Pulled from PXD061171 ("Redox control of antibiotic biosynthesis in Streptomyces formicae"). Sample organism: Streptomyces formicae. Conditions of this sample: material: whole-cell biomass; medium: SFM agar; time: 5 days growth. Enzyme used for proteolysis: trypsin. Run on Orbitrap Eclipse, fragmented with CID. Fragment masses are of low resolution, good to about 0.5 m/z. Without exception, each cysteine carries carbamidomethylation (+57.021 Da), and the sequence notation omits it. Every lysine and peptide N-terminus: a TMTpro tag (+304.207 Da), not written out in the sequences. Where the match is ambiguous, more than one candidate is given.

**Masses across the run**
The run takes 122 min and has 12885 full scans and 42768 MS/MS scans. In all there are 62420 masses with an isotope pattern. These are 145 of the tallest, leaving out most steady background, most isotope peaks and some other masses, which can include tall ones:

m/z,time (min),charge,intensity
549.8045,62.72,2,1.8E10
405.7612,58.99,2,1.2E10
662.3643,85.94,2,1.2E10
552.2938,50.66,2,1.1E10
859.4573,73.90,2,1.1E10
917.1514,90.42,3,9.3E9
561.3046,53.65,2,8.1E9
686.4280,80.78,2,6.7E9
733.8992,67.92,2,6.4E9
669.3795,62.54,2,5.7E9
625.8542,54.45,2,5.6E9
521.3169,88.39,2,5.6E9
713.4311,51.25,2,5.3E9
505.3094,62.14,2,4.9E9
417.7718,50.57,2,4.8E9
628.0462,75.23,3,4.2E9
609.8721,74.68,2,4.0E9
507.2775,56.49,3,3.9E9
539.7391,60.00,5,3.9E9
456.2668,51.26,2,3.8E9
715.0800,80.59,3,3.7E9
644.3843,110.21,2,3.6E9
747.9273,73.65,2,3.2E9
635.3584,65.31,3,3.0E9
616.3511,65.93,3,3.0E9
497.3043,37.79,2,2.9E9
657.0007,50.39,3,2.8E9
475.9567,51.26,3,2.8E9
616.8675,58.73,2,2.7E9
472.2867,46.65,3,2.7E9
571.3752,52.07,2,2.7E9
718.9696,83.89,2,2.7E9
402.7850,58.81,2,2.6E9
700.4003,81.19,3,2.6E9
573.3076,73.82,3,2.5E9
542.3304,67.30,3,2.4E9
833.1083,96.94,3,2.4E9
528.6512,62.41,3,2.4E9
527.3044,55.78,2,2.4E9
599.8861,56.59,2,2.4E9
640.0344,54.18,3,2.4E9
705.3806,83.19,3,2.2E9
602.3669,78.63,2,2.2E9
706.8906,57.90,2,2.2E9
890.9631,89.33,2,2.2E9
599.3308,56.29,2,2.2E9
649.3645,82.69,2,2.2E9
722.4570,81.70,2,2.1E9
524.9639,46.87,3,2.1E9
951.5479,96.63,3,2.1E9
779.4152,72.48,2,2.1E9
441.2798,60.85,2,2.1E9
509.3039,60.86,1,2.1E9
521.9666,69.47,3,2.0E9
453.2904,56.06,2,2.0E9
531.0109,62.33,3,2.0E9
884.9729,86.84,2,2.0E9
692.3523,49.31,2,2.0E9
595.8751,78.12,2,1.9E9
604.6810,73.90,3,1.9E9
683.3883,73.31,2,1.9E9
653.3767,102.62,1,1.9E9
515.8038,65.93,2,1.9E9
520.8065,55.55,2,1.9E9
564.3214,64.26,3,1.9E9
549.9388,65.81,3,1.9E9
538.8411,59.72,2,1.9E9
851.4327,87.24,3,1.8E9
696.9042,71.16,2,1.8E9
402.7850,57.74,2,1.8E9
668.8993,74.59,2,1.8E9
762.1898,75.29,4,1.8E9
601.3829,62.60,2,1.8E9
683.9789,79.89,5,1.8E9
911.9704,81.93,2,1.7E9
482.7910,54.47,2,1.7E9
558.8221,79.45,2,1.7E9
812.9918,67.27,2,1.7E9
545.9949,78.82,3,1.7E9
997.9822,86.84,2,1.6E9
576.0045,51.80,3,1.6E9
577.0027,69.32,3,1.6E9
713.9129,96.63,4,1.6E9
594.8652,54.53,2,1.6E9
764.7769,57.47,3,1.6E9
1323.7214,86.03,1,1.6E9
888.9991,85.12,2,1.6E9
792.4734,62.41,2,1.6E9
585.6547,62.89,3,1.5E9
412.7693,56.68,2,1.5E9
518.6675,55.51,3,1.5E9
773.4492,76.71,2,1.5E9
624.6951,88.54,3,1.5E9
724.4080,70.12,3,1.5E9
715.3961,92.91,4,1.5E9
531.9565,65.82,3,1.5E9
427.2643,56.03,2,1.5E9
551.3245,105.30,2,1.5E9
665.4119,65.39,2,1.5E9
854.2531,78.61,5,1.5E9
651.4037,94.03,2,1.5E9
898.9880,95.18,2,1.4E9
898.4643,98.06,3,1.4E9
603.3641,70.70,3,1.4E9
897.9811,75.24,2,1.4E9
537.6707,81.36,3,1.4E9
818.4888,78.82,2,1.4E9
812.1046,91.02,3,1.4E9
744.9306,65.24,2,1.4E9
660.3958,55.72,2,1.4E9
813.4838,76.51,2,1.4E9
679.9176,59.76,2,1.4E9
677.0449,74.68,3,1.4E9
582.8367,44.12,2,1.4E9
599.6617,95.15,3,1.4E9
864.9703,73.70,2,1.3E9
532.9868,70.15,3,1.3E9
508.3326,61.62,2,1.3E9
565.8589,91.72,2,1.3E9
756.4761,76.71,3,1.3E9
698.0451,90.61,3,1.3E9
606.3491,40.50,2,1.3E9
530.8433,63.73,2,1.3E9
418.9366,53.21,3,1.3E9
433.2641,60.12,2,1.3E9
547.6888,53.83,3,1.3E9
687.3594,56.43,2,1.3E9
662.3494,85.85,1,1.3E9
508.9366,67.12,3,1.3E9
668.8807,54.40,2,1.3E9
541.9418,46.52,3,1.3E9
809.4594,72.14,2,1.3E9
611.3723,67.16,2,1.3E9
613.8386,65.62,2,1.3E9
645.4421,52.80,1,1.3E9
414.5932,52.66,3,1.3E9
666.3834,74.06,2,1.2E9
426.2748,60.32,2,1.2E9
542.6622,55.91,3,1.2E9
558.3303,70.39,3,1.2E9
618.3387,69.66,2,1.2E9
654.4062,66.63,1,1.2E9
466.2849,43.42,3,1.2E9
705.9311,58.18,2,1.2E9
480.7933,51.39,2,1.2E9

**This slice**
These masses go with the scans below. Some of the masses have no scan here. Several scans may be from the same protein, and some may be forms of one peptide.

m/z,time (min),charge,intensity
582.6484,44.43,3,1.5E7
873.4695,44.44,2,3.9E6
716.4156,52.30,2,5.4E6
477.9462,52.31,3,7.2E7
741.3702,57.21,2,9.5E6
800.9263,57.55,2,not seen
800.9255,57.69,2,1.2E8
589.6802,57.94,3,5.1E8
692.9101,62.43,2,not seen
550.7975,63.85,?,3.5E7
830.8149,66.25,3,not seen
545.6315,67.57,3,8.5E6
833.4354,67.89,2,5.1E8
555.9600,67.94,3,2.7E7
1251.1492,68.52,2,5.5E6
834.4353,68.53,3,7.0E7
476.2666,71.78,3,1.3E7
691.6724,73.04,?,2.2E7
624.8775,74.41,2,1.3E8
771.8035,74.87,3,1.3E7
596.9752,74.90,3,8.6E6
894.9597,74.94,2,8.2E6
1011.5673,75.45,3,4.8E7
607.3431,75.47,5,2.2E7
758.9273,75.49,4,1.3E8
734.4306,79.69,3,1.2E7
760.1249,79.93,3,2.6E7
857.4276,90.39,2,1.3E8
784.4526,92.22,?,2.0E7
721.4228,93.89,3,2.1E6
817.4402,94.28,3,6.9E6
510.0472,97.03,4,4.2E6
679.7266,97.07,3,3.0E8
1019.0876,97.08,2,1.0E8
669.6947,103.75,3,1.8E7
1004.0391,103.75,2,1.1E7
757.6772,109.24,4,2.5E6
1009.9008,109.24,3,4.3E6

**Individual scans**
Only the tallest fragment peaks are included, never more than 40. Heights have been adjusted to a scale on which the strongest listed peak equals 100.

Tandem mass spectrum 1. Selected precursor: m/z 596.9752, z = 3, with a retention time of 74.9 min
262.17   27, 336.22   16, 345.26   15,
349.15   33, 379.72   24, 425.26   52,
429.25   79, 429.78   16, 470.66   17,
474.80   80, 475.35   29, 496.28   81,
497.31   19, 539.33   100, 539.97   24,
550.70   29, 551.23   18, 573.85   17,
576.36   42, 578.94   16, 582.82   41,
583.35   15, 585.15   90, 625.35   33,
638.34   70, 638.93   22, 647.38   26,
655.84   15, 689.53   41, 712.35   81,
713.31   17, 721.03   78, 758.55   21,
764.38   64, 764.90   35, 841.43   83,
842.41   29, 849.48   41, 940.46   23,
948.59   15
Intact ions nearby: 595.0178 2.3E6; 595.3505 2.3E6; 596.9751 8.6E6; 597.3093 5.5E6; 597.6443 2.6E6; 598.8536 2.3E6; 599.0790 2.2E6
Top hit: AVTLCVESEFSSR
Match confidence: secure
Other possibilities: -
Source protein: Putative permease binding-protein component (KY5_3075, A0A291Q9E2)
Explained peaks:
y2 262.17
y3 349.15
y4 496.28
y5 625.35
y6 712.35
y7 841.43
y8 940.46
y8^2 470.66
y9^2 550.70
b2 475.35
b3 576.36
b4 689.53
b4^2 345.26
b5 849.48
b6 948.59
b6^2 474.80
b7^2 539.33
b8^2 582.82
b9^2 647.38
b10^2 721.03
b11^2 764.38
b8-18^2 573.85
b9-18^2 638.34
y4+i 497.31
y6+i 713.31
y7+i 842.41

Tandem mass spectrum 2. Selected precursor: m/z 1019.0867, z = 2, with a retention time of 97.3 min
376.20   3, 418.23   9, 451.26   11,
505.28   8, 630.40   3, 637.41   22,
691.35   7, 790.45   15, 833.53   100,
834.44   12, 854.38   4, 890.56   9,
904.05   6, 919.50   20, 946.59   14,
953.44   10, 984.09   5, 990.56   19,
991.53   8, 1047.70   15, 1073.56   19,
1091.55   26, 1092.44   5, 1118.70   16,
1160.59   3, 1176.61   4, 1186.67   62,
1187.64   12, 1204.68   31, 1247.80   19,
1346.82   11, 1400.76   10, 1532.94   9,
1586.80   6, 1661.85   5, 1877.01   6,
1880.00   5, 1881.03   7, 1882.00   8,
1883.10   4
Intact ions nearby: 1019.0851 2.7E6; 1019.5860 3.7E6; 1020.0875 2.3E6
Top hit: AEWVEATLPVWK
Match confidence: secure
Other possibilities: -
Source protein: Collagen alpha 1(I) chain (KY5_5320c, A0A291QFK4)
Explained peaks:
y1 451.26
y2 637.41
y4 833.53
y5 946.59
y6 1047.70
y7 1118.70
y8 1247.80
y9 1346.82
y10 1532.94
y11 1661.85
b1 376.20
b2 505.28
b3 691.35
b4 790.45
b5 919.50
b6 990.56
b7 1091.55
b8 1204.68
b10 1400.76
b11 1586.80
b7-18 1073.56
b8-18 1186.67
a8 1176.61
y4+i 834.44
b6+i 991.53
b7+i 1092.44
b8-18+i 1187.64

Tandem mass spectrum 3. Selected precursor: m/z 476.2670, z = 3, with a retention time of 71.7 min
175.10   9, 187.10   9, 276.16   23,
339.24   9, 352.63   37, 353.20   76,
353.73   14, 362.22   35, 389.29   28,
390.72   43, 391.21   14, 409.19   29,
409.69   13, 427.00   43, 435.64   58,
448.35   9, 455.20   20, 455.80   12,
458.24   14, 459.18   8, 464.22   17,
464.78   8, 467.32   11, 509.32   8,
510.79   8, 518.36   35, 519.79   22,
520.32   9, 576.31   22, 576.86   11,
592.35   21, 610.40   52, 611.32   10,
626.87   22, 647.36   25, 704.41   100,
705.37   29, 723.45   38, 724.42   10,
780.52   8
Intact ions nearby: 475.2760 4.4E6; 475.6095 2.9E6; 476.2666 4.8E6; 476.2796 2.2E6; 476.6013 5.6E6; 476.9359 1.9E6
Top hit: GFTIGEEITR
Match confidence: secure
Other possibilities: -
Source protein: Putative restriction endonuclease domain-containing protein (KY5_3333c, A0A291Q9G7)
Explained peaks:
y1 175.10
y2 276.16
y3 389.29
y4 518.36
y5 647.36
y6 704.41
y6^2 352.63
y7^2 409.19
b1 362.22
b2 509.32
b3 610.40
b4 723.45
b5 780.52
b5^2 390.72
b6^2 455.20
b7^2 519.79
b8^2 576.31
b9^2 626.87
b3-18 592.35
b7-18^2 510.79
b3+i 611.32
y6+i 705.37
b4+i 724.42

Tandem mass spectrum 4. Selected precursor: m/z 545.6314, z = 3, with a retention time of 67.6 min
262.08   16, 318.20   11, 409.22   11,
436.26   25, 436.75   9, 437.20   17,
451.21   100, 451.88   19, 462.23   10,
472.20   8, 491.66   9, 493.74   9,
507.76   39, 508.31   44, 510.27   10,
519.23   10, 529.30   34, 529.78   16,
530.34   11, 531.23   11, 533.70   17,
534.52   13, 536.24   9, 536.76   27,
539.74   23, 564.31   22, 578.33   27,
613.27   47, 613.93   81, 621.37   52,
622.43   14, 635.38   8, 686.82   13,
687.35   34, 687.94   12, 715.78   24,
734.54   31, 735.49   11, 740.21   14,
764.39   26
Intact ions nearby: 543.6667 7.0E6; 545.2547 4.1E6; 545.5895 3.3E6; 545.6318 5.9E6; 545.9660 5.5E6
Top hit: TGDGEHLLYLGR
Match confidence: secure
Other possibilities: -
Source protein: Putative transferase (KY5_0157c, A0A291Q0Z8)
Explained peaks:
y4 508.31
y5 621.37
y6 734.54
y7^2 436.26
y9^2 529.30
b3 578.33
b4 635.38
b5 764.39
b6^2 451.21
b7^2 507.76
b8^2 564.31
p-18^3 539.74
y5+i 622.43
y6+i 735.49

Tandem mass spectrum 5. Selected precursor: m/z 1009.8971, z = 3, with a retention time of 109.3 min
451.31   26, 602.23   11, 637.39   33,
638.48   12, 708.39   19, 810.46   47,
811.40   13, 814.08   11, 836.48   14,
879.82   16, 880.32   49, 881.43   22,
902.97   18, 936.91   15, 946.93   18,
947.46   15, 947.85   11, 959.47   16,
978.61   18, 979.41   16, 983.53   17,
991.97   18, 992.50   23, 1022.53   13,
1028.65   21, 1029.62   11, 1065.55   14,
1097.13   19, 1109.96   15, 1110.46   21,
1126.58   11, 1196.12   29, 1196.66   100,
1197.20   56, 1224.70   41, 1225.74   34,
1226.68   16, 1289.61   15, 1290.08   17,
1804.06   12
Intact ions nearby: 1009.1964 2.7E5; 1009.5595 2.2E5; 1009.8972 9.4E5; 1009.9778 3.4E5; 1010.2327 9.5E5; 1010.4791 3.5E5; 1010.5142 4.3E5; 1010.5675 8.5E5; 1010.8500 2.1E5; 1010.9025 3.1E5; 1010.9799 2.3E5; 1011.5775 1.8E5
Top hit: VTPVVNNPVPDLDEVLWQAWK
Match confidence: probable
Other possibilities: -
Source protein: Putative restriction endonuclease domain-containing protein (KY5_3333c, A0A291Q9G7)
Explained peaks:
y1 451.31
y2 637.39
y3 708.39
y4 836.48
y5 1022.53
y12 1804.06
y12^2 902.97
b3 602.23
b7 1028.65
b9 1224.70
b15^2 946.93
b19^2 1196.12
b20^2 1289.61
y2+i 638.48
b7+i 1029.62
b9+i 1225.74

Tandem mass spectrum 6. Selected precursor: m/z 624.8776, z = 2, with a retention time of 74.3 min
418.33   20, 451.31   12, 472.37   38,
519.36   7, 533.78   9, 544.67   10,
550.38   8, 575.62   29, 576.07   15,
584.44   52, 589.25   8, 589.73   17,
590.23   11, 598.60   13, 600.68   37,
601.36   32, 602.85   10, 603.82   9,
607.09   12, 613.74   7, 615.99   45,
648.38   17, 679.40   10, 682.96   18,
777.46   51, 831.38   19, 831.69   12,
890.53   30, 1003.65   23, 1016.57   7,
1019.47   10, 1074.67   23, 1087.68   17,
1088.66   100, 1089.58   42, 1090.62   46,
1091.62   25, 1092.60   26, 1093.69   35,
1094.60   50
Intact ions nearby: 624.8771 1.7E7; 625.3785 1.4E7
Top hit: LTEELLAR
Match confidence: secure
Other possibilities: -
Source protein: Transcriptional regulator, GntR family (KY5_5976, A0A291QHN9)
Explained peaks:
y4 472.37
y5 601.36
y7 831.38
b1 418.33
b2 519.36
b3 648.38
b4 777.46
b5 890.53
b6 1003.65
b7 1074.67
p-18^2 615.99

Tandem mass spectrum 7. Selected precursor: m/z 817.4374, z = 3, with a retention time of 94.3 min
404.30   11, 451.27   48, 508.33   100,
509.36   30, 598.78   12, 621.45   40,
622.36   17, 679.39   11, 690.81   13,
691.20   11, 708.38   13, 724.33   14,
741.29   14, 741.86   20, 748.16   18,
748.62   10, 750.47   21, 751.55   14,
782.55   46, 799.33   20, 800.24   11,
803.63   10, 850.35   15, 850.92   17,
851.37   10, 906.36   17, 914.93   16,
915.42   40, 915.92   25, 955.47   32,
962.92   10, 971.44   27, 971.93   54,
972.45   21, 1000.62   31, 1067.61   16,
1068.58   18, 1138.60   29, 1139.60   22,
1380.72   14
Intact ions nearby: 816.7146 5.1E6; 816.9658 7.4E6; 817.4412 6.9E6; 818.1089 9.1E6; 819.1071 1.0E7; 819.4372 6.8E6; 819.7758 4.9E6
Top hit: VAMN[+0.9840]SFLAGGGDGFAELGK
Match confidence: favoured
Other possibilities: -
Source protein: 5'-nucleotidase (KY5_3801c, A0A291QAT5), if the peptide is right
Explained peaks:
y1 451.27
y2 508.33
y3 621.45
y4 750.47
y13^2 748.62
b1 404.30
b6 955.47
b7 1068.58
b9^2 598.78
b13^2 741.86
b15^2 850.92
b16^2 915.42
b17^2 971.93
b18^2 1000.62
b16-18^2 906.36
b17-18^2 962.92
y2+i 509.36
y3+i 622.36

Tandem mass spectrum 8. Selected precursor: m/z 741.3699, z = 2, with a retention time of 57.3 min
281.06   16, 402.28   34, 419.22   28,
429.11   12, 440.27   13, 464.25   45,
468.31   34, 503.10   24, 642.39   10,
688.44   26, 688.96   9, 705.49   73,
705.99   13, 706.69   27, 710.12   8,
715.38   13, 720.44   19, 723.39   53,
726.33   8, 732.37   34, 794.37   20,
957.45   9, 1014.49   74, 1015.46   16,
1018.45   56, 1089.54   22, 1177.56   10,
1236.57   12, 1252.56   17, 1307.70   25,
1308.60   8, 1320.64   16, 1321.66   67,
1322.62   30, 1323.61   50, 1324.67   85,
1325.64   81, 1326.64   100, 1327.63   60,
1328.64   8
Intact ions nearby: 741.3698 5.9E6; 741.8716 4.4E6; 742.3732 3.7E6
Top hit: YGYGSGEAFAR
Match confidence: secure
Other possibilities: -
Source protein: HTH araC/xylS-type domain-containing protein (KY5_7434c, A0A291QLL3)
Explained peaks:
y4 464.25
y8 794.37
y9 957.45
y10 1014.49
b1 468.31
b3 688.44
b7 1018.45
b8 1089.54
b9 1236.57
b10 1307.70
y7-17 720.44
a1 440.27
p-18^2 732.37
y10+i 1015.46
b10+i 1308.60

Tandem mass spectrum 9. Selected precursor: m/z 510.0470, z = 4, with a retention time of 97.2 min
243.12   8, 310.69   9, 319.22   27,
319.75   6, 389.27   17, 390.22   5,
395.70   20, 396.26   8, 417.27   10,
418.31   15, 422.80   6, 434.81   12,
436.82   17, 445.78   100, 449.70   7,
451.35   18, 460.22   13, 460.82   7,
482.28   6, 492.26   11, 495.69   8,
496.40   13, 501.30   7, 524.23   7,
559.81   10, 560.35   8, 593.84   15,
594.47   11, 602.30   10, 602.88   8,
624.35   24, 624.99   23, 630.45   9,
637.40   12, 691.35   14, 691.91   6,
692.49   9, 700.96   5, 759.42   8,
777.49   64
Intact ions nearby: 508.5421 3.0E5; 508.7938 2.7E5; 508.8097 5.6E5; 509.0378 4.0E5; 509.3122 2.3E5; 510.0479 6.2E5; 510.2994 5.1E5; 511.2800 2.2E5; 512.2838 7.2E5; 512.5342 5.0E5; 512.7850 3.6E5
Same neutral mass as scan 2, in a different charge state and at about the same time. The peaks in common include scan 2's b3, y1 and y2.
Top hit: AEWVEATLPVWK
Match confidence: secure
Other possibilities: -
Source protein: Collagen alpha 1(I) chain (KY5_5320c, A0A291QFK4)
Explained peaks:
y1 451.35
y2 637.40
y2^2 319.22
y4^2 417.27
y6^2 524.23
y7^2 559.81
y8^2 624.35
b3 691.35
b6^2 495.69
b8^2 602.88
b10^2 700.96
b8-18^2 593.84
b10-18^2 691.91

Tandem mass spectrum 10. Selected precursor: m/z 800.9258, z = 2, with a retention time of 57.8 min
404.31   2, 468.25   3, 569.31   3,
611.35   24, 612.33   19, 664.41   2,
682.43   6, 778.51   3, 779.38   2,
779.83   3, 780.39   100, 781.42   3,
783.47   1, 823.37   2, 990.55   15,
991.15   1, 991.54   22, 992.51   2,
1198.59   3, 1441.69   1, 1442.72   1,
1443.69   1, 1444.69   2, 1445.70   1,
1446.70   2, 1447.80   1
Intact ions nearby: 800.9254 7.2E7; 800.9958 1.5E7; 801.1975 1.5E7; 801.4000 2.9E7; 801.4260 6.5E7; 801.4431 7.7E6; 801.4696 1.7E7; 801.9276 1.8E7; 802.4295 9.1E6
Top hit: VCTIPDPAGNPR
Match confidence: uncertain
Other possibilities: -
Source protein: 5'-nucleotidase (KY5_3801c, A0A291QAT5), if the peptide is right
Explained peaks:
y6 611.35
b1 404.31
b4 778.51
b6 990.55
b9-17 1198.59

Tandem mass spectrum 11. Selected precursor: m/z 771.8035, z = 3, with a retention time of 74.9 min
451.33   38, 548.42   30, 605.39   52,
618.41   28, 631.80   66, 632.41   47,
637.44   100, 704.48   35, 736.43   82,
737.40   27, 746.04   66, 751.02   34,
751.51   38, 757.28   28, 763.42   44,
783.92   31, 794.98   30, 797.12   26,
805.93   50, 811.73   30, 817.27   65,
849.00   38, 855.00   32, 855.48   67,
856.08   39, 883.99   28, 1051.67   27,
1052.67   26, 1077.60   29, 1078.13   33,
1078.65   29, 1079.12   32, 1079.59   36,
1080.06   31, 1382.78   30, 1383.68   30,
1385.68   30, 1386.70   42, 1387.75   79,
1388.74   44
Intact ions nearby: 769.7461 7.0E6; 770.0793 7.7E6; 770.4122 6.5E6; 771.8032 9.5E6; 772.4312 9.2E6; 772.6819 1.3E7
Top hit: VVDKPDFTVVGPK
Match confidence: secure
Other possibilities: -
Source protein: HTH araC/xylS-type domain-containing protein (KY5_7434c, A0A291QLL3)
Explained peaks:
y1 451.33
y2 548.42
y3 605.39
y4 704.48
y7 1051.67
y10^2 849.00
y12^3 637.44
b3 618.41
b6^2 631.80
b9^2 805.93
b10^2 855.48
b11^2 883.99

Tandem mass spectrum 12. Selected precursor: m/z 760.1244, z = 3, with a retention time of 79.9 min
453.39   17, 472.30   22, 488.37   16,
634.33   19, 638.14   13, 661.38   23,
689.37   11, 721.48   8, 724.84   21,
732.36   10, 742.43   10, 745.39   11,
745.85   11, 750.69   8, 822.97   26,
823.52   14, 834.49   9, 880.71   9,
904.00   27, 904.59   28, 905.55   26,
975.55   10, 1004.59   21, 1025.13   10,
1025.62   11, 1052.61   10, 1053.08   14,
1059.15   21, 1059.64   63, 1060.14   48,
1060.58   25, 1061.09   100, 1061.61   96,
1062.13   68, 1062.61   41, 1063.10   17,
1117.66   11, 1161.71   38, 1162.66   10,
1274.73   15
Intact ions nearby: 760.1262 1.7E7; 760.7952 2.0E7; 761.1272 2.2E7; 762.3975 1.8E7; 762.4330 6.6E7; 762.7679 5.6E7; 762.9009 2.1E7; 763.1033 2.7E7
Top hit: TLDSLAVIGEAKPTVR
Match confidence: secure
Other possibilities: -
Source protein: Putative integral membrane ATPase (KY5_3620, A0A291QAQ9)
Explained peaks:
y4 472.30
y5 904.59
y6 975.55
y6^2 488.37
y8 1161.71
y9 1274.73
y9^2 638.14
y13^2 822.97
y14^2 880.71
b3 634.33
b4 721.48
b5 834.49
b7 1004.59
b8 1117.66
b12^2 904.00
b15^2 1053.08
y8+i 1162.66

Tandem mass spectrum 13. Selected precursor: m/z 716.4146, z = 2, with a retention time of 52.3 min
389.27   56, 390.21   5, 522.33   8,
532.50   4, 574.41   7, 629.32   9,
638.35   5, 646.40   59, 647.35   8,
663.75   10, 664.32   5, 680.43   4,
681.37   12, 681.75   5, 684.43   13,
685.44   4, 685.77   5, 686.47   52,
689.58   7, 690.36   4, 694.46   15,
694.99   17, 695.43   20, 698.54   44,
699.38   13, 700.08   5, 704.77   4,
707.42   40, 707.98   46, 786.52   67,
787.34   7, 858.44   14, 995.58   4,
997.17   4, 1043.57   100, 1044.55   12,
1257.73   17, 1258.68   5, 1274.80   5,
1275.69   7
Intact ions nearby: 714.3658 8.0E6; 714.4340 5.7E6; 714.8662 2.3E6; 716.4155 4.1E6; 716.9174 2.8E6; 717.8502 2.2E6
Top hit: LRPDAADTLR
Match confidence: probable
Other possibilities: -
Source protein: Putative integral membrane ATPase (KY5_3620, A0A291QAQ9)
Explained peaks:
y3 389.27
y6 646.40
y8 858.44
b2 574.41
b4 786.52
b7 1043.57
b7^2 522.33
b9 1257.73
y6-17 629.32
p-18^2 707.42
y3+i 390.21
y6+i 647.35
b4+i 787.34
b7+i 1044.55
b9+i 1258.68

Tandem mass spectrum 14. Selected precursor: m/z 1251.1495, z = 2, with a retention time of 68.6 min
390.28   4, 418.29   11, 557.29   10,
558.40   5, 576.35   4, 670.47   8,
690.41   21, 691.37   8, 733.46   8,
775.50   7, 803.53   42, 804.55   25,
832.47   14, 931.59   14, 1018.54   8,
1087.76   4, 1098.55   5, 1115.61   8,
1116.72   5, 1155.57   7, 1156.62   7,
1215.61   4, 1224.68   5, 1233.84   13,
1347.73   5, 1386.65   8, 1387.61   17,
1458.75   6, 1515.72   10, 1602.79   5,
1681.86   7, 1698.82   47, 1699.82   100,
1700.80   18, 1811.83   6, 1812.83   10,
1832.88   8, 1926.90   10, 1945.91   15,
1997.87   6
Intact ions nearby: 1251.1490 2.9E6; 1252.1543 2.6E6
Top hit: ISANLPSGAGSSGGGGAGELPDAVR
Match confidence: probable
Other possibilities: -
Source protein: Multidrug resistance protein B (KY5_6679, A0A291QJJ1)
Explained peaks:
y5 557.29
y6 670.47
y16 1386.65
y20 1698.82
y21 1811.83
b1 418.29
b3 576.35
b4 690.41
b5 803.53
b9 1115.61
y14-18 1224.68
y20-17 1681.86
b20-18 1926.90
a1 390.28
a5 775.50
a9 1087.76
b4+i 691.37
b5+i 804.55
b9+i 1116.72

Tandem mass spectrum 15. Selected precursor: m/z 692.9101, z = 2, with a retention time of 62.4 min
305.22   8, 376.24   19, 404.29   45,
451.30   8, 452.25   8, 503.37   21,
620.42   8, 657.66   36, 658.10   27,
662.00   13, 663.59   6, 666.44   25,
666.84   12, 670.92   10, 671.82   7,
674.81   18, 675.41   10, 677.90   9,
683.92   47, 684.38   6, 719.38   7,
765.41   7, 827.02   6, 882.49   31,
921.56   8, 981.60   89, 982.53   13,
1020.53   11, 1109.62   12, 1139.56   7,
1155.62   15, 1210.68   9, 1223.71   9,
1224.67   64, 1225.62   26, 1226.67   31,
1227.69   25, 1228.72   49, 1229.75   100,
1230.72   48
Top hit: VVYVSSVATR
Match confidence: secure
Other possibilities: -
Source protein: 3-oxoacyl-[acyl-carrier protein] reductase (KY5_3756, A0A291QBC6)
Explained peaks:
y6 620.42
y7 719.38
y8 882.49
y9 981.60
b1 404.29
b2 503.37
b3 666.44
b4 765.41
b8 1109.62
b9 1210.68
b6-18 921.56
b7-18 1020.53
a1 376.24
p-18^2 683.92
y9+i 982.53

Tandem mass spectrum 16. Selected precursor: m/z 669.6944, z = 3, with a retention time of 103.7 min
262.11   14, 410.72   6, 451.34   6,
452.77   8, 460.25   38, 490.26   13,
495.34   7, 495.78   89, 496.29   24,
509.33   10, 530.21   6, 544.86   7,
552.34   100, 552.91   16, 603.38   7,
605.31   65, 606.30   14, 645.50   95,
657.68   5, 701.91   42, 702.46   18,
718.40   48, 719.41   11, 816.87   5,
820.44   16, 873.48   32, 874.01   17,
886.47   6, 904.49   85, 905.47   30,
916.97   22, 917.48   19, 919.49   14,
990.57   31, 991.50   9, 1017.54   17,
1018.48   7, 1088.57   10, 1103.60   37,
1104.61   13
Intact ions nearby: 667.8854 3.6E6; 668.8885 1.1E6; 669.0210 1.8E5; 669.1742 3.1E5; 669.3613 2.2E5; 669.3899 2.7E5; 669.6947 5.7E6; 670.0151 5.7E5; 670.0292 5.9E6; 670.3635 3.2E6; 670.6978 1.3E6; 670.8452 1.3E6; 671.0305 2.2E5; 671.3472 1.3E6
Top hit: LSEEGVAIWLDDLSR
Match confidence: secure
Other possibilities: -
Source protein: Transaldolase (tal, A0A291Q5R4)
Explained peaks:
y2 262.11
y4 490.26
y5 605.31
y6 718.40
y7 904.49
y7^2 452.77
y8 1017.54
y8^2 509.33
y9 1088.57
y9^2 544.86
b5 820.44
b5^2 410.72
b6 919.49
b6^2 460.25
b7 990.57
b7^2 495.78
b8 1103.60
b8^2 552.34
b9^2 645.50
b10^2 701.91
b12^2 816.87
b13^2 873.48
b14^2 916.97
y7-18 886.47
y5+i 606.30
y6+i 719.41
y7+i 905.47
b7+i 991.50
y8+i 1018.48
b8+i 1104.61

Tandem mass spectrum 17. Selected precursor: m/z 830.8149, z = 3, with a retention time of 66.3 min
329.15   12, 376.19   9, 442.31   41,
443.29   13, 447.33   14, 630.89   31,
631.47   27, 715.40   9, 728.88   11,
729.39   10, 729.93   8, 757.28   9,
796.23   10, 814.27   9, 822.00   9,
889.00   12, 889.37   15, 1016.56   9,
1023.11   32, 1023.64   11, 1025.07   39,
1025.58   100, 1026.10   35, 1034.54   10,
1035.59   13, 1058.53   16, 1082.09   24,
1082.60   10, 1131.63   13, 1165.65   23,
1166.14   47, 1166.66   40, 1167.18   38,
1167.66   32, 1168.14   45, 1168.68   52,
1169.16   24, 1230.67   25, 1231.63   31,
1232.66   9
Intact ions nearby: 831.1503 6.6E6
Top hit: AAPVANKPVGYVSADIPGR
Match confidence: secure
Other possibilities: -
Source protein: 5'-nucleotidase (KY5_3801c, A0A291QAT5)
Explained peaks:
y3 329.15
y4 442.31
y7 715.40
y8 814.27
y10 1034.54
y12 1230.67
y14^2 889.37
y18^2 1058.53
b1 376.19
b2 447.33
b7^2 630.89
b9^2 728.88
b15^2 1025.58
b16^2 1082.09
y4+i 443.29

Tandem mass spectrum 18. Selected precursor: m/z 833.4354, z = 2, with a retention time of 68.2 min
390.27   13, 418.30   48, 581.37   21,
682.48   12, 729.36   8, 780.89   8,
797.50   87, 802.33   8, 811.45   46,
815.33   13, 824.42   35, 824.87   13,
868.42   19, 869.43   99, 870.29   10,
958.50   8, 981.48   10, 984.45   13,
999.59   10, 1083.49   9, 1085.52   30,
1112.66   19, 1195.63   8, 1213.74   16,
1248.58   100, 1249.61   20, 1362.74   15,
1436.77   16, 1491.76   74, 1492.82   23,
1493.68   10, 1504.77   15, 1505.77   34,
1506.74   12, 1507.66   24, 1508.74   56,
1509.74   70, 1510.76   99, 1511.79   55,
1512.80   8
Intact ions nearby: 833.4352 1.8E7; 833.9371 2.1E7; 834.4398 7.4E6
Top hit: LYTDTTLTYDR
Match confidence: secure
Other possibilities: -
Source protein: 5'-nucleotidase (KY5_3801c, A0A291QAT5)
Explained peaks:
y7 869.43
y8 984.45
y9 1085.52
y10 1248.58
b1 418.30
b2 581.37
b3 682.48
b4 797.50
b6 999.59
b7 1112.66
b8 1213.74
b10 1491.76
b6-18 981.48
b8-18 1195.63
a1 390.27
p-18^2 824.42
y7+i 870.29
y10+i 1249.61
b10+i 1492.82

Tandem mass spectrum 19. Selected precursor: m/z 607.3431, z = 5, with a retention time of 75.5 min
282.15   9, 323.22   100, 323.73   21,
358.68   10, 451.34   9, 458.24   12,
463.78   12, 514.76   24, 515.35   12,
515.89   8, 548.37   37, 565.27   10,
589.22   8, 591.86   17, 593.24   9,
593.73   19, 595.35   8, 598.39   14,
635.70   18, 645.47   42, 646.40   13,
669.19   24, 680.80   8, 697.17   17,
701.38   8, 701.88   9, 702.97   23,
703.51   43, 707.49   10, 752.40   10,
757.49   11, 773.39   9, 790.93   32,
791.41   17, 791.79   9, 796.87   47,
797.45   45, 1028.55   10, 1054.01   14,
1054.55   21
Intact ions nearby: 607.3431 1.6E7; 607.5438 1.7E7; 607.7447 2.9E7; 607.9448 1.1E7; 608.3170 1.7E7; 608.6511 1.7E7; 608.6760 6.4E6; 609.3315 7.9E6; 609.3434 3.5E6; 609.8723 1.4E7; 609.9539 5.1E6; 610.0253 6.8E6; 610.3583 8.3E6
Top hit: AFNDYLTANSSADKPIAPPK
Match confidence: probable
Other possibilities: -
Source protein: 5'-nucleotidase (KY5_3801c, A0A291QAT5)
Explained peaks:
y1 451.34
y2 548.37
y3 645.47
y3^2 323.22
y6^2 463.78
y13^3 635.70
y14^3 669.19
b4 752.40
b6 1028.55
b10^2 701.38
b14^2 1054.01
y3+i 646.40

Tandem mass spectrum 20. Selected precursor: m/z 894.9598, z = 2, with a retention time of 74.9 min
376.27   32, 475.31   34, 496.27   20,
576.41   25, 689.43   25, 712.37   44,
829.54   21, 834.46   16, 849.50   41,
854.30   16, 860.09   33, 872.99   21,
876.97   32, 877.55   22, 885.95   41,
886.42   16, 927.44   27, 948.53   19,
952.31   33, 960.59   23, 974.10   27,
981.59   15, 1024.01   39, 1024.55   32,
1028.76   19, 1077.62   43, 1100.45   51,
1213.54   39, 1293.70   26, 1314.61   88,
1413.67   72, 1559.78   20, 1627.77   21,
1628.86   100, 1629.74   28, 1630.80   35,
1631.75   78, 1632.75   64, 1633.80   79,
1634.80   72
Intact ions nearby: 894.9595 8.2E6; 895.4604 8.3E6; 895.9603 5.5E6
The same neutral mass as scan 1, at another charge and at about the same time. The peaks in common include that scan's b2, b3, b4, b5, b6, y4 and y6.
Top hit: AVTLCVESEFSSR
Match confidence: secure
Other possibilities: -
Source protein: Putative permease binding-protein component (KY5_3075, A0A291Q9E2)
Explained peaks:
y4 496.27
y6 712.37
y9 1100.45
y10 1213.54
y11 1314.61
y12 1413.67
b1 376.27
b2 475.31
b3 576.41
b4 689.43
b5 849.50
b6 948.53
b7 1077.62
b9 1293.70
p-18^2 885.95

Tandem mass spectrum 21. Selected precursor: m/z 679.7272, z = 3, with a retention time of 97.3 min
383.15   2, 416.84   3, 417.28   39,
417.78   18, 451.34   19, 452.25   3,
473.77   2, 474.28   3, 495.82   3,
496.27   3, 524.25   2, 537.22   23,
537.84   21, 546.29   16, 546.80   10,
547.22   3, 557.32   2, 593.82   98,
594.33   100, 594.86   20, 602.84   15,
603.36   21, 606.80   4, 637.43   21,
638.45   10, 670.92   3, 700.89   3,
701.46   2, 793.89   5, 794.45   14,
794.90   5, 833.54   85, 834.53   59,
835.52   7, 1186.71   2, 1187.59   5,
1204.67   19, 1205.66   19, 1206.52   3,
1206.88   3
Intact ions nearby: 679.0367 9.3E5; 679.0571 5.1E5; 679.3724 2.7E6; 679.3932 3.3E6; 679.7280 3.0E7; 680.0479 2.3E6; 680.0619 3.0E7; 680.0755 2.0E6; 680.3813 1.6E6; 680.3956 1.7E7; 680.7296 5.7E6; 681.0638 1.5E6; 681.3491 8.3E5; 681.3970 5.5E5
The same neutral mass as scan 9, at another charge and at about the same time. Shared peaks include scan 9's b6^2, b8^2, b10^2, y1, y2, y4^2 and y6^2.
Top hit: AEWVEATLPVWK
Match confidence: probable
Other possibilities: -
Source protein: Collagen alpha 1(I) chain (KY5_5320c, A0A291QFK4)
Explained peaks:
y1 451.34
y2 637.43
y4 833.54
y4^2 417.28
y5^2 473.77
y6^2 524.25
b6^2 495.82
b7^2 546.29
b8 1204.67
b8^2 602.84
b10^2 700.89
b11^2 793.89
b7-18^2 537.22
b8-18 1186.71
b8-18^2 593.82
y1+i 452.25
y2+i 638.45
y4+i 834.53

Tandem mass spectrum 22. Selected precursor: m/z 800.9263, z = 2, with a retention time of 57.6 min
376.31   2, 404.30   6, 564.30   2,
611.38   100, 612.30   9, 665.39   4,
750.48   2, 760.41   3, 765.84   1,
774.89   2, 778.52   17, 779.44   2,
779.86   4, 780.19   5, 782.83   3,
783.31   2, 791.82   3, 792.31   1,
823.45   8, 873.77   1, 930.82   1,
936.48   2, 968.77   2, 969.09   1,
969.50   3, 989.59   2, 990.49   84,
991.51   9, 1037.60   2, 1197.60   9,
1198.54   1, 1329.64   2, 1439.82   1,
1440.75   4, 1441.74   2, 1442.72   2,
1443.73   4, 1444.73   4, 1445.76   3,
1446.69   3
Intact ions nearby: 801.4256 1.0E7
Top hit: VCTIPDPAGNPR
Match confidence: secure
Other possibilities: -
Source protein: 5'-nucleotidase (KY5_3801c, A0A291QAT5)
Explained peaks:
y6 611.38
y8 823.45
y11 1197.60
b1 404.30
b2 564.30
b3 665.39
b4 778.52
b6 990.49
b10 1329.64
b4-18 760.41
a1 376.31
p-18^2 791.82
y6+i 612.30
b4+i 779.44
b6+i 991.51
y11+i 1198.54

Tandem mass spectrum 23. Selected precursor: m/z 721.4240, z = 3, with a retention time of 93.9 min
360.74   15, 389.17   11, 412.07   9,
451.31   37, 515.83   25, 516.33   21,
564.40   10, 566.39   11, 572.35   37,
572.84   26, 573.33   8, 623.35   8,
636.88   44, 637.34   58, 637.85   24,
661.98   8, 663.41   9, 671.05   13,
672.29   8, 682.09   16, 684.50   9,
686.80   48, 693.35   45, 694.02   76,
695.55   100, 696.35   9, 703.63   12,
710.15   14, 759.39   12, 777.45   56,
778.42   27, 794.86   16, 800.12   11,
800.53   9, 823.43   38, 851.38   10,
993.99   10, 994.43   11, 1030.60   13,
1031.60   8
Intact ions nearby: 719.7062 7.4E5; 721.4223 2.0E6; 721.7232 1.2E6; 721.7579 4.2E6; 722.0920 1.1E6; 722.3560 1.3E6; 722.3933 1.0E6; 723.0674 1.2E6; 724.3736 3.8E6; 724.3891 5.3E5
Top hit: EIVLGDVIELGPGDK
Match confidence: secure
Other possibilities: -
Source protein: Putative integral membrane ATPase (KY5_3620, A0A291QAQ9)
Explained peaks:
y1 451.31
y2 566.39
y3 623.35
y4^2 360.74
y5 777.45
y5^2 389.17
b7 1030.60
b7^2 515.83
b8^2 572.35
b9^2 637.34
b10^2 693.35
b10-18^2 684.50
y5+i 778.42
b7+i 1031.60

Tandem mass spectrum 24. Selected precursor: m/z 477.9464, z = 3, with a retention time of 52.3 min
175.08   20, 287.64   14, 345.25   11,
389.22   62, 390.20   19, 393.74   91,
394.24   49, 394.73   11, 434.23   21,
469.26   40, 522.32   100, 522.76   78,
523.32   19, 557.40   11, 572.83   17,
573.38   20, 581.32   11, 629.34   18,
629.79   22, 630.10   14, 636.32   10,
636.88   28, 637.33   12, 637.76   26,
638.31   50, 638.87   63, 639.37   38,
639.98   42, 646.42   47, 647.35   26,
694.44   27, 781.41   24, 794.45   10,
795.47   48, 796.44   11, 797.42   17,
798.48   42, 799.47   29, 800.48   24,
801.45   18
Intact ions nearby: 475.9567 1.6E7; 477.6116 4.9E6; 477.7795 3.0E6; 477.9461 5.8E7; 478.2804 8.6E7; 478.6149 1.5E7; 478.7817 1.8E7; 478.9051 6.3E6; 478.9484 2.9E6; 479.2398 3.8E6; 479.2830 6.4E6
The same neutral mass as scan 13, in a different charge state and at about the same time. Shared peaks include that scan's b7^2, y3 and y6.
Top hit: LRPDAADTLR
Match confidence: probable
Other possibilities: -
Source protein: Putative integral membrane ATPase (KY5_3620, A0A291QAQ9)
Explained peaks:
y1 175.08
y3 389.22
y6 646.42
b2^2 287.64
b4^2 393.74
b7^2 522.32
b8^2 572.83
b9^2 629.79
b2-17 557.40
y6+i 647.35

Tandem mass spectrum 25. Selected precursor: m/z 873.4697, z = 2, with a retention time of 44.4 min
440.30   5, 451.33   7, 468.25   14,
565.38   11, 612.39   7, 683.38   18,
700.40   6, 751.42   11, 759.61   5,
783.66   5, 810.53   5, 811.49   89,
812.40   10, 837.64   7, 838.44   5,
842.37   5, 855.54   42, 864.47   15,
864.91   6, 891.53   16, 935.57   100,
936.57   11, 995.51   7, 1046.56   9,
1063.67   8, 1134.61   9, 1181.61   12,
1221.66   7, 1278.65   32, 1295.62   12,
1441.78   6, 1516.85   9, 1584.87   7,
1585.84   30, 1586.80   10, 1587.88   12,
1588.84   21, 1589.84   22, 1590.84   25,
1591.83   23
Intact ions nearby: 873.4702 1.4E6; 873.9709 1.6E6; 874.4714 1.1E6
Top hit: YGSAQPSGENK
Match confidence: secure
Other possibilities: -
Source protein: Putative transferase (KY5_0157c, A0A291Q0Z8)
Explained peaks:
y1 451.33
y2 565.38
y4 751.42
y6 935.57
y7 1063.67
y8 1134.61
y9 1221.66
y10 1278.65
b1 468.25
b3 612.39
b4 683.38
b5 811.49
b7 995.51
b9 1181.61
b10 1295.62
y7-17 1046.56
b6-17 891.53
a1 440.30
p-18^2 864.47
b5+i 812.40
y6+i 936.57

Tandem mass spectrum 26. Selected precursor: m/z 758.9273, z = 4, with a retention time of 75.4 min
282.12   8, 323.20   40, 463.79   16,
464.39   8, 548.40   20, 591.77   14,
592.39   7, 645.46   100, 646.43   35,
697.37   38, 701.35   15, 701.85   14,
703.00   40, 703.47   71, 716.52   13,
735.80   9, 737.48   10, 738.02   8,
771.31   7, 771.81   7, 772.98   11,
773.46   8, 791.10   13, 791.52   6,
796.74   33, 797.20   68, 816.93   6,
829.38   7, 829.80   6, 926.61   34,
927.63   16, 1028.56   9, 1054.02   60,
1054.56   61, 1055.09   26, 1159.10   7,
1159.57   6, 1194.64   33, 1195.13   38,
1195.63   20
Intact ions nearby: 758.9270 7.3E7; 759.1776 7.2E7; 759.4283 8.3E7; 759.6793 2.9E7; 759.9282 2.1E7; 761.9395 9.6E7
The same neutral mass as scan 19, in a different charge state and at about the same time. Shared peaks include scan 19's b6, b10^2, b14^2, y2, y3, y3^2 and y6^2.
Top hit: AFNDYLTANSSADKPIAPPK
Match confidence: probable
Other possibilities: -
Source protein: 5'-nucleotidase (KY5_3801c, A0A291QAT5)
Explained peaks:
y2 548.40
y3 645.46
y3^2 323.20
y4 716.52
y6 926.61
y6^2 463.79
y8^2 737.48
y9^2 772.98
y10^2 816.93
b6 1028.56
b10^2 701.35
b14^2 1054.02
b16^2 1159.10
b17^2 1195.13
b11-18^2 735.80
b12-18^2 771.31
y3+i 646.43
y6+i 927.63

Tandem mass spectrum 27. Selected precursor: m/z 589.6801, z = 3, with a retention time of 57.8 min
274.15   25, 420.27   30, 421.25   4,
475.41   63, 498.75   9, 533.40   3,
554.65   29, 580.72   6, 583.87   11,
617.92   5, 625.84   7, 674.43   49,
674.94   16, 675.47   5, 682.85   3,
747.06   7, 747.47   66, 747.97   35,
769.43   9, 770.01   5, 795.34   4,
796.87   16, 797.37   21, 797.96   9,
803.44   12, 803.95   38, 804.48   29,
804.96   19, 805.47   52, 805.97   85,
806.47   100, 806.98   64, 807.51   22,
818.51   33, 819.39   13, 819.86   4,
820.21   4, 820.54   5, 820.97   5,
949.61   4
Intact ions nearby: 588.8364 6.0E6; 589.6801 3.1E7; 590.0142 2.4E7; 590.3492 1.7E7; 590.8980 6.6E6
Top hit: DLGIDKNEVR
Match confidence: secure
Other possibilities: -
Source protein: Collagen alpha 1(I) chain (KY5_5320c, A0A291QFK4)
Explained peaks:
y2 274.15
y5 949.61
y5^2 475.41
y8^2 617.92
y9^2 674.43
b1 420.27
b2 533.40
b5 818.51
b6^2 625.84
b7^2 682.85
b8^2 747.47
b9^2 797.37
p-18^3 583.87
b1+i 421.25
b5+i 819.39

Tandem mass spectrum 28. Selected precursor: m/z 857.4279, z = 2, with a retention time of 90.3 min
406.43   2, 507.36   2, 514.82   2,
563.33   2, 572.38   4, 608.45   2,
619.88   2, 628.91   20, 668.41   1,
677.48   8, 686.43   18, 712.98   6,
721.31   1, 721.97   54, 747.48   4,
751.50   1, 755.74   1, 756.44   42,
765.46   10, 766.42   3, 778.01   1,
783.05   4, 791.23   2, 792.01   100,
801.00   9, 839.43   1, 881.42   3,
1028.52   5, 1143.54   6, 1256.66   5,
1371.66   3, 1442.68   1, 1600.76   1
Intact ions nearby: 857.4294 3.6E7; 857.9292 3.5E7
Top hit: no reliable match

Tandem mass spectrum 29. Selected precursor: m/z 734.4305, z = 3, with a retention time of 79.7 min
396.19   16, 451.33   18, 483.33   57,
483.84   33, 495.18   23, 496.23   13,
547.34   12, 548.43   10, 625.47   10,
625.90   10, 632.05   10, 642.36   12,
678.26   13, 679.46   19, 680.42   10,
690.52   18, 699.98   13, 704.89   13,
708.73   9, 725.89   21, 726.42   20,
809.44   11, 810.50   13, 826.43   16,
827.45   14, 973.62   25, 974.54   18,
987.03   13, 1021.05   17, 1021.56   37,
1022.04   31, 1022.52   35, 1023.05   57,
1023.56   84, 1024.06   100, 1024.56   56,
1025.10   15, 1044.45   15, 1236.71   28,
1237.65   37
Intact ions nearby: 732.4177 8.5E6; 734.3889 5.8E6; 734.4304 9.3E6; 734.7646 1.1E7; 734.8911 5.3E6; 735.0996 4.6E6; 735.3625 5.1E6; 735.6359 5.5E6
Top hit: KIDAGGVEYLATSLR
Match confidence: uncertain
Other possibilities: -
Source protein: 5'-nucleotidase (KY5_3801c, A0A291QAT5), if the peptide is right
Explained peaks:
y5 547.34
y12 1236.71
b3^2 483.33
b7^2 625.47
y6-18 642.36

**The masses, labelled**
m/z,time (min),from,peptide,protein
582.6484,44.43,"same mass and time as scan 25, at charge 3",YGSAQPSGENK,Putative transferase (A0A291Q0Z8)
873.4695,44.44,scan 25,YGSAQPSGENK,Putative transferase (A0A291Q0Z8)
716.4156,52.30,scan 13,LRPDAADTLR,Putative integral membrane ATPase (A0A291QAQ9)
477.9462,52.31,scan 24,LRPDAADTLR,Putative integral membrane ATPase (A0A291QAQ9)
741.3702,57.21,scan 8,YGYGSGEAFAR,HTH araC/xylS-type domain-containing protein (A0A291QLL3)
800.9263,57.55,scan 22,VCTIPDPAGNPR,5'-nucleotidase (A0A291QAT5)
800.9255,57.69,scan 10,VCTIPDPAGNPR (uncertain),"5'-nucleotidase (A0A291QAT5), if the peptide is right"
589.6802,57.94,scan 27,DLGIDKNEVR,Collagen alpha 1(I) chain (A0A291QFK4)
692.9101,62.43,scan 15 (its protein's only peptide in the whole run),VVYVSSVATR,3-oxoacyl-[acyl-carrier protein] reductase (A0A291QBC6) (rests on one peptide)
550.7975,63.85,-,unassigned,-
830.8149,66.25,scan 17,AAPVANKPVGYVSADIPGR,5'-nucleotidase (A0A291QAT5)
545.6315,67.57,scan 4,TGDGEHLLYLGR,Putative transferase (A0A291Q0Z8)
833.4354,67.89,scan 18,LYTDTTLTYDR,5'-nucleotidase (A0A291QAT5)
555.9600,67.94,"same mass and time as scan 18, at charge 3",LYTDTTLTYDR,5'-nucleotidase (A0A291QAT5)
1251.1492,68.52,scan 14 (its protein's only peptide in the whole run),ISANLPSGAGSSGGGGAGELPDAVR,Multidrug resistance protein B (A0A291QJJ1) (rests on one peptide)
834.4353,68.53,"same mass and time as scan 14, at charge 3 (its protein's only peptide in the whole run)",ISANLPSGAGSSGGGGAGELPDAVR,Multidrug resistance protein B (A0A291QJJ1) (rests on one peptide)
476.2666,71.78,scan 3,GFTIGEEITR,Putative restriction endonuclease domain-containing protein (A0A291Q9G7)
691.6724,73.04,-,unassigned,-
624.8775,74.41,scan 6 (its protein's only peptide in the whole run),LTEELLAR,"Transcriptional regulator, GntR family (A0A291QHN9) (rests on one peptide)"
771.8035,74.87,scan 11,VVDKPDFTVVGPK,HTH araC/xylS-type domain-containing protein (A0A291QLL3)
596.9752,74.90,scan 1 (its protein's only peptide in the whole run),AVTLCVESEFSSR,Putative permease binding-protein component (A0A291Q9E2) (rests on one peptide)
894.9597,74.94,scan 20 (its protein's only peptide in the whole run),AVTLCVESEFSSR,Putative permease binding-protein component (A0A291Q9E2) (rests on one peptide)
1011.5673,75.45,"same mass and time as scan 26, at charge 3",AFNDYLTANSSADKPIAPPK,5'-nucleotidase (A0A291QAT5)
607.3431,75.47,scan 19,AFNDYLTANSSADKPIAPPK,5'-nucleotidase (A0A291QAT5)
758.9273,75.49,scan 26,AFNDYLTANSSADKPIAPPK,5'-nucleotidase (A0A291QAT5)
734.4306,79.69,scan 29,KIDAGGVEYLATSLR (uncertain),"5'-nucleotidase (A0A291QAT5), if the peptide is right"
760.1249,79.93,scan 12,TLDSLAVIGEAKPTVR,Putative integral membrane ATPase (A0A291QAQ9)
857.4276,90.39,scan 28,unassigned,-
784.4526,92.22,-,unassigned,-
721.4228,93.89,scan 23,EIVLGDVIELGPGDK,Putative integral membrane ATPase (A0A291QAQ9)
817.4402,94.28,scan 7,VAMN[+0.9840]SFLAGGGDGFAELGK (uncertain),"5'-nucleotidase (A0A291QAT5), if the peptide is right"
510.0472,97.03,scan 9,AEWVEATLPVWK,Collagen alpha 1(I) chain (A0A291QFK4)
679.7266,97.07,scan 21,AEWVEATLPVWK,Collagen alpha 1(I) chain (A0A291QFK4)
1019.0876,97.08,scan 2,AEWVEATLPVWK,Collagen alpha 1(I) chain (A0A291QFK4)
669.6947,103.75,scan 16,LSEEGVAIWLDDLSR,tal
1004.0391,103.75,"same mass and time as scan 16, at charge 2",LSEEGVAIWLDDLSR,tal
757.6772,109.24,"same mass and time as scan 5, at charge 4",VTPVVNNPVPDLDEVLWQAWK,Putative restriction endonuclease domain-containing protein (A0A291Q9G7)
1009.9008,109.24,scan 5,VTPVVNNPVPDLDEVLWQAWK,Putative restriction endonuclease domain-containing protein (A0A291Q9G7)

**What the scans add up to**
- Scans 2, 9, 21 and 27: 2 peptides of Collagen alpha 1(I) chain (KY5_5320c, A0A291QFK4). These scans cover residues 162-173 and 258-267 of its 495 residues.
- Scans 3 and 5: 2 peptides of Putative restriction endonuclease domain-containing protein (KY5_3333c, A0A291Q9G7). These scans cover residues 8-28 and 196-205 of its 206 residues.
- Scans 4 and 25: 2 peptides of Putative transferase (KY5_0157c, A0A291Q0Z8). These scans cover residues 10-20 and 212-223 of its 425 residues.
- Scans 8 and 11: 2 peptides of HTH araC/xylS-type domain-containing protein (KY5_7434c, A0A291QLL3). These scans cover residues 78-88 and 130-142 of its 292 residues.
- Scans 12, 13, 23 and 24: 3 peptides of Putative integral membrane ATPase (KY5_3620, A0A291QAQ9). These scans cover residues 106-121, 133-147 and 462-471 of its 800 residues.
- Scans 17, 18, 19, 22 and 26: 4 peptides of 5'-nucleotidase (KY5_3801c, A0A291QAT5). These scans cover residues 328-339, 350-360, 398-416 and 586-605 of its 613 residues. Scans 7, 10 and 29 may belong here too.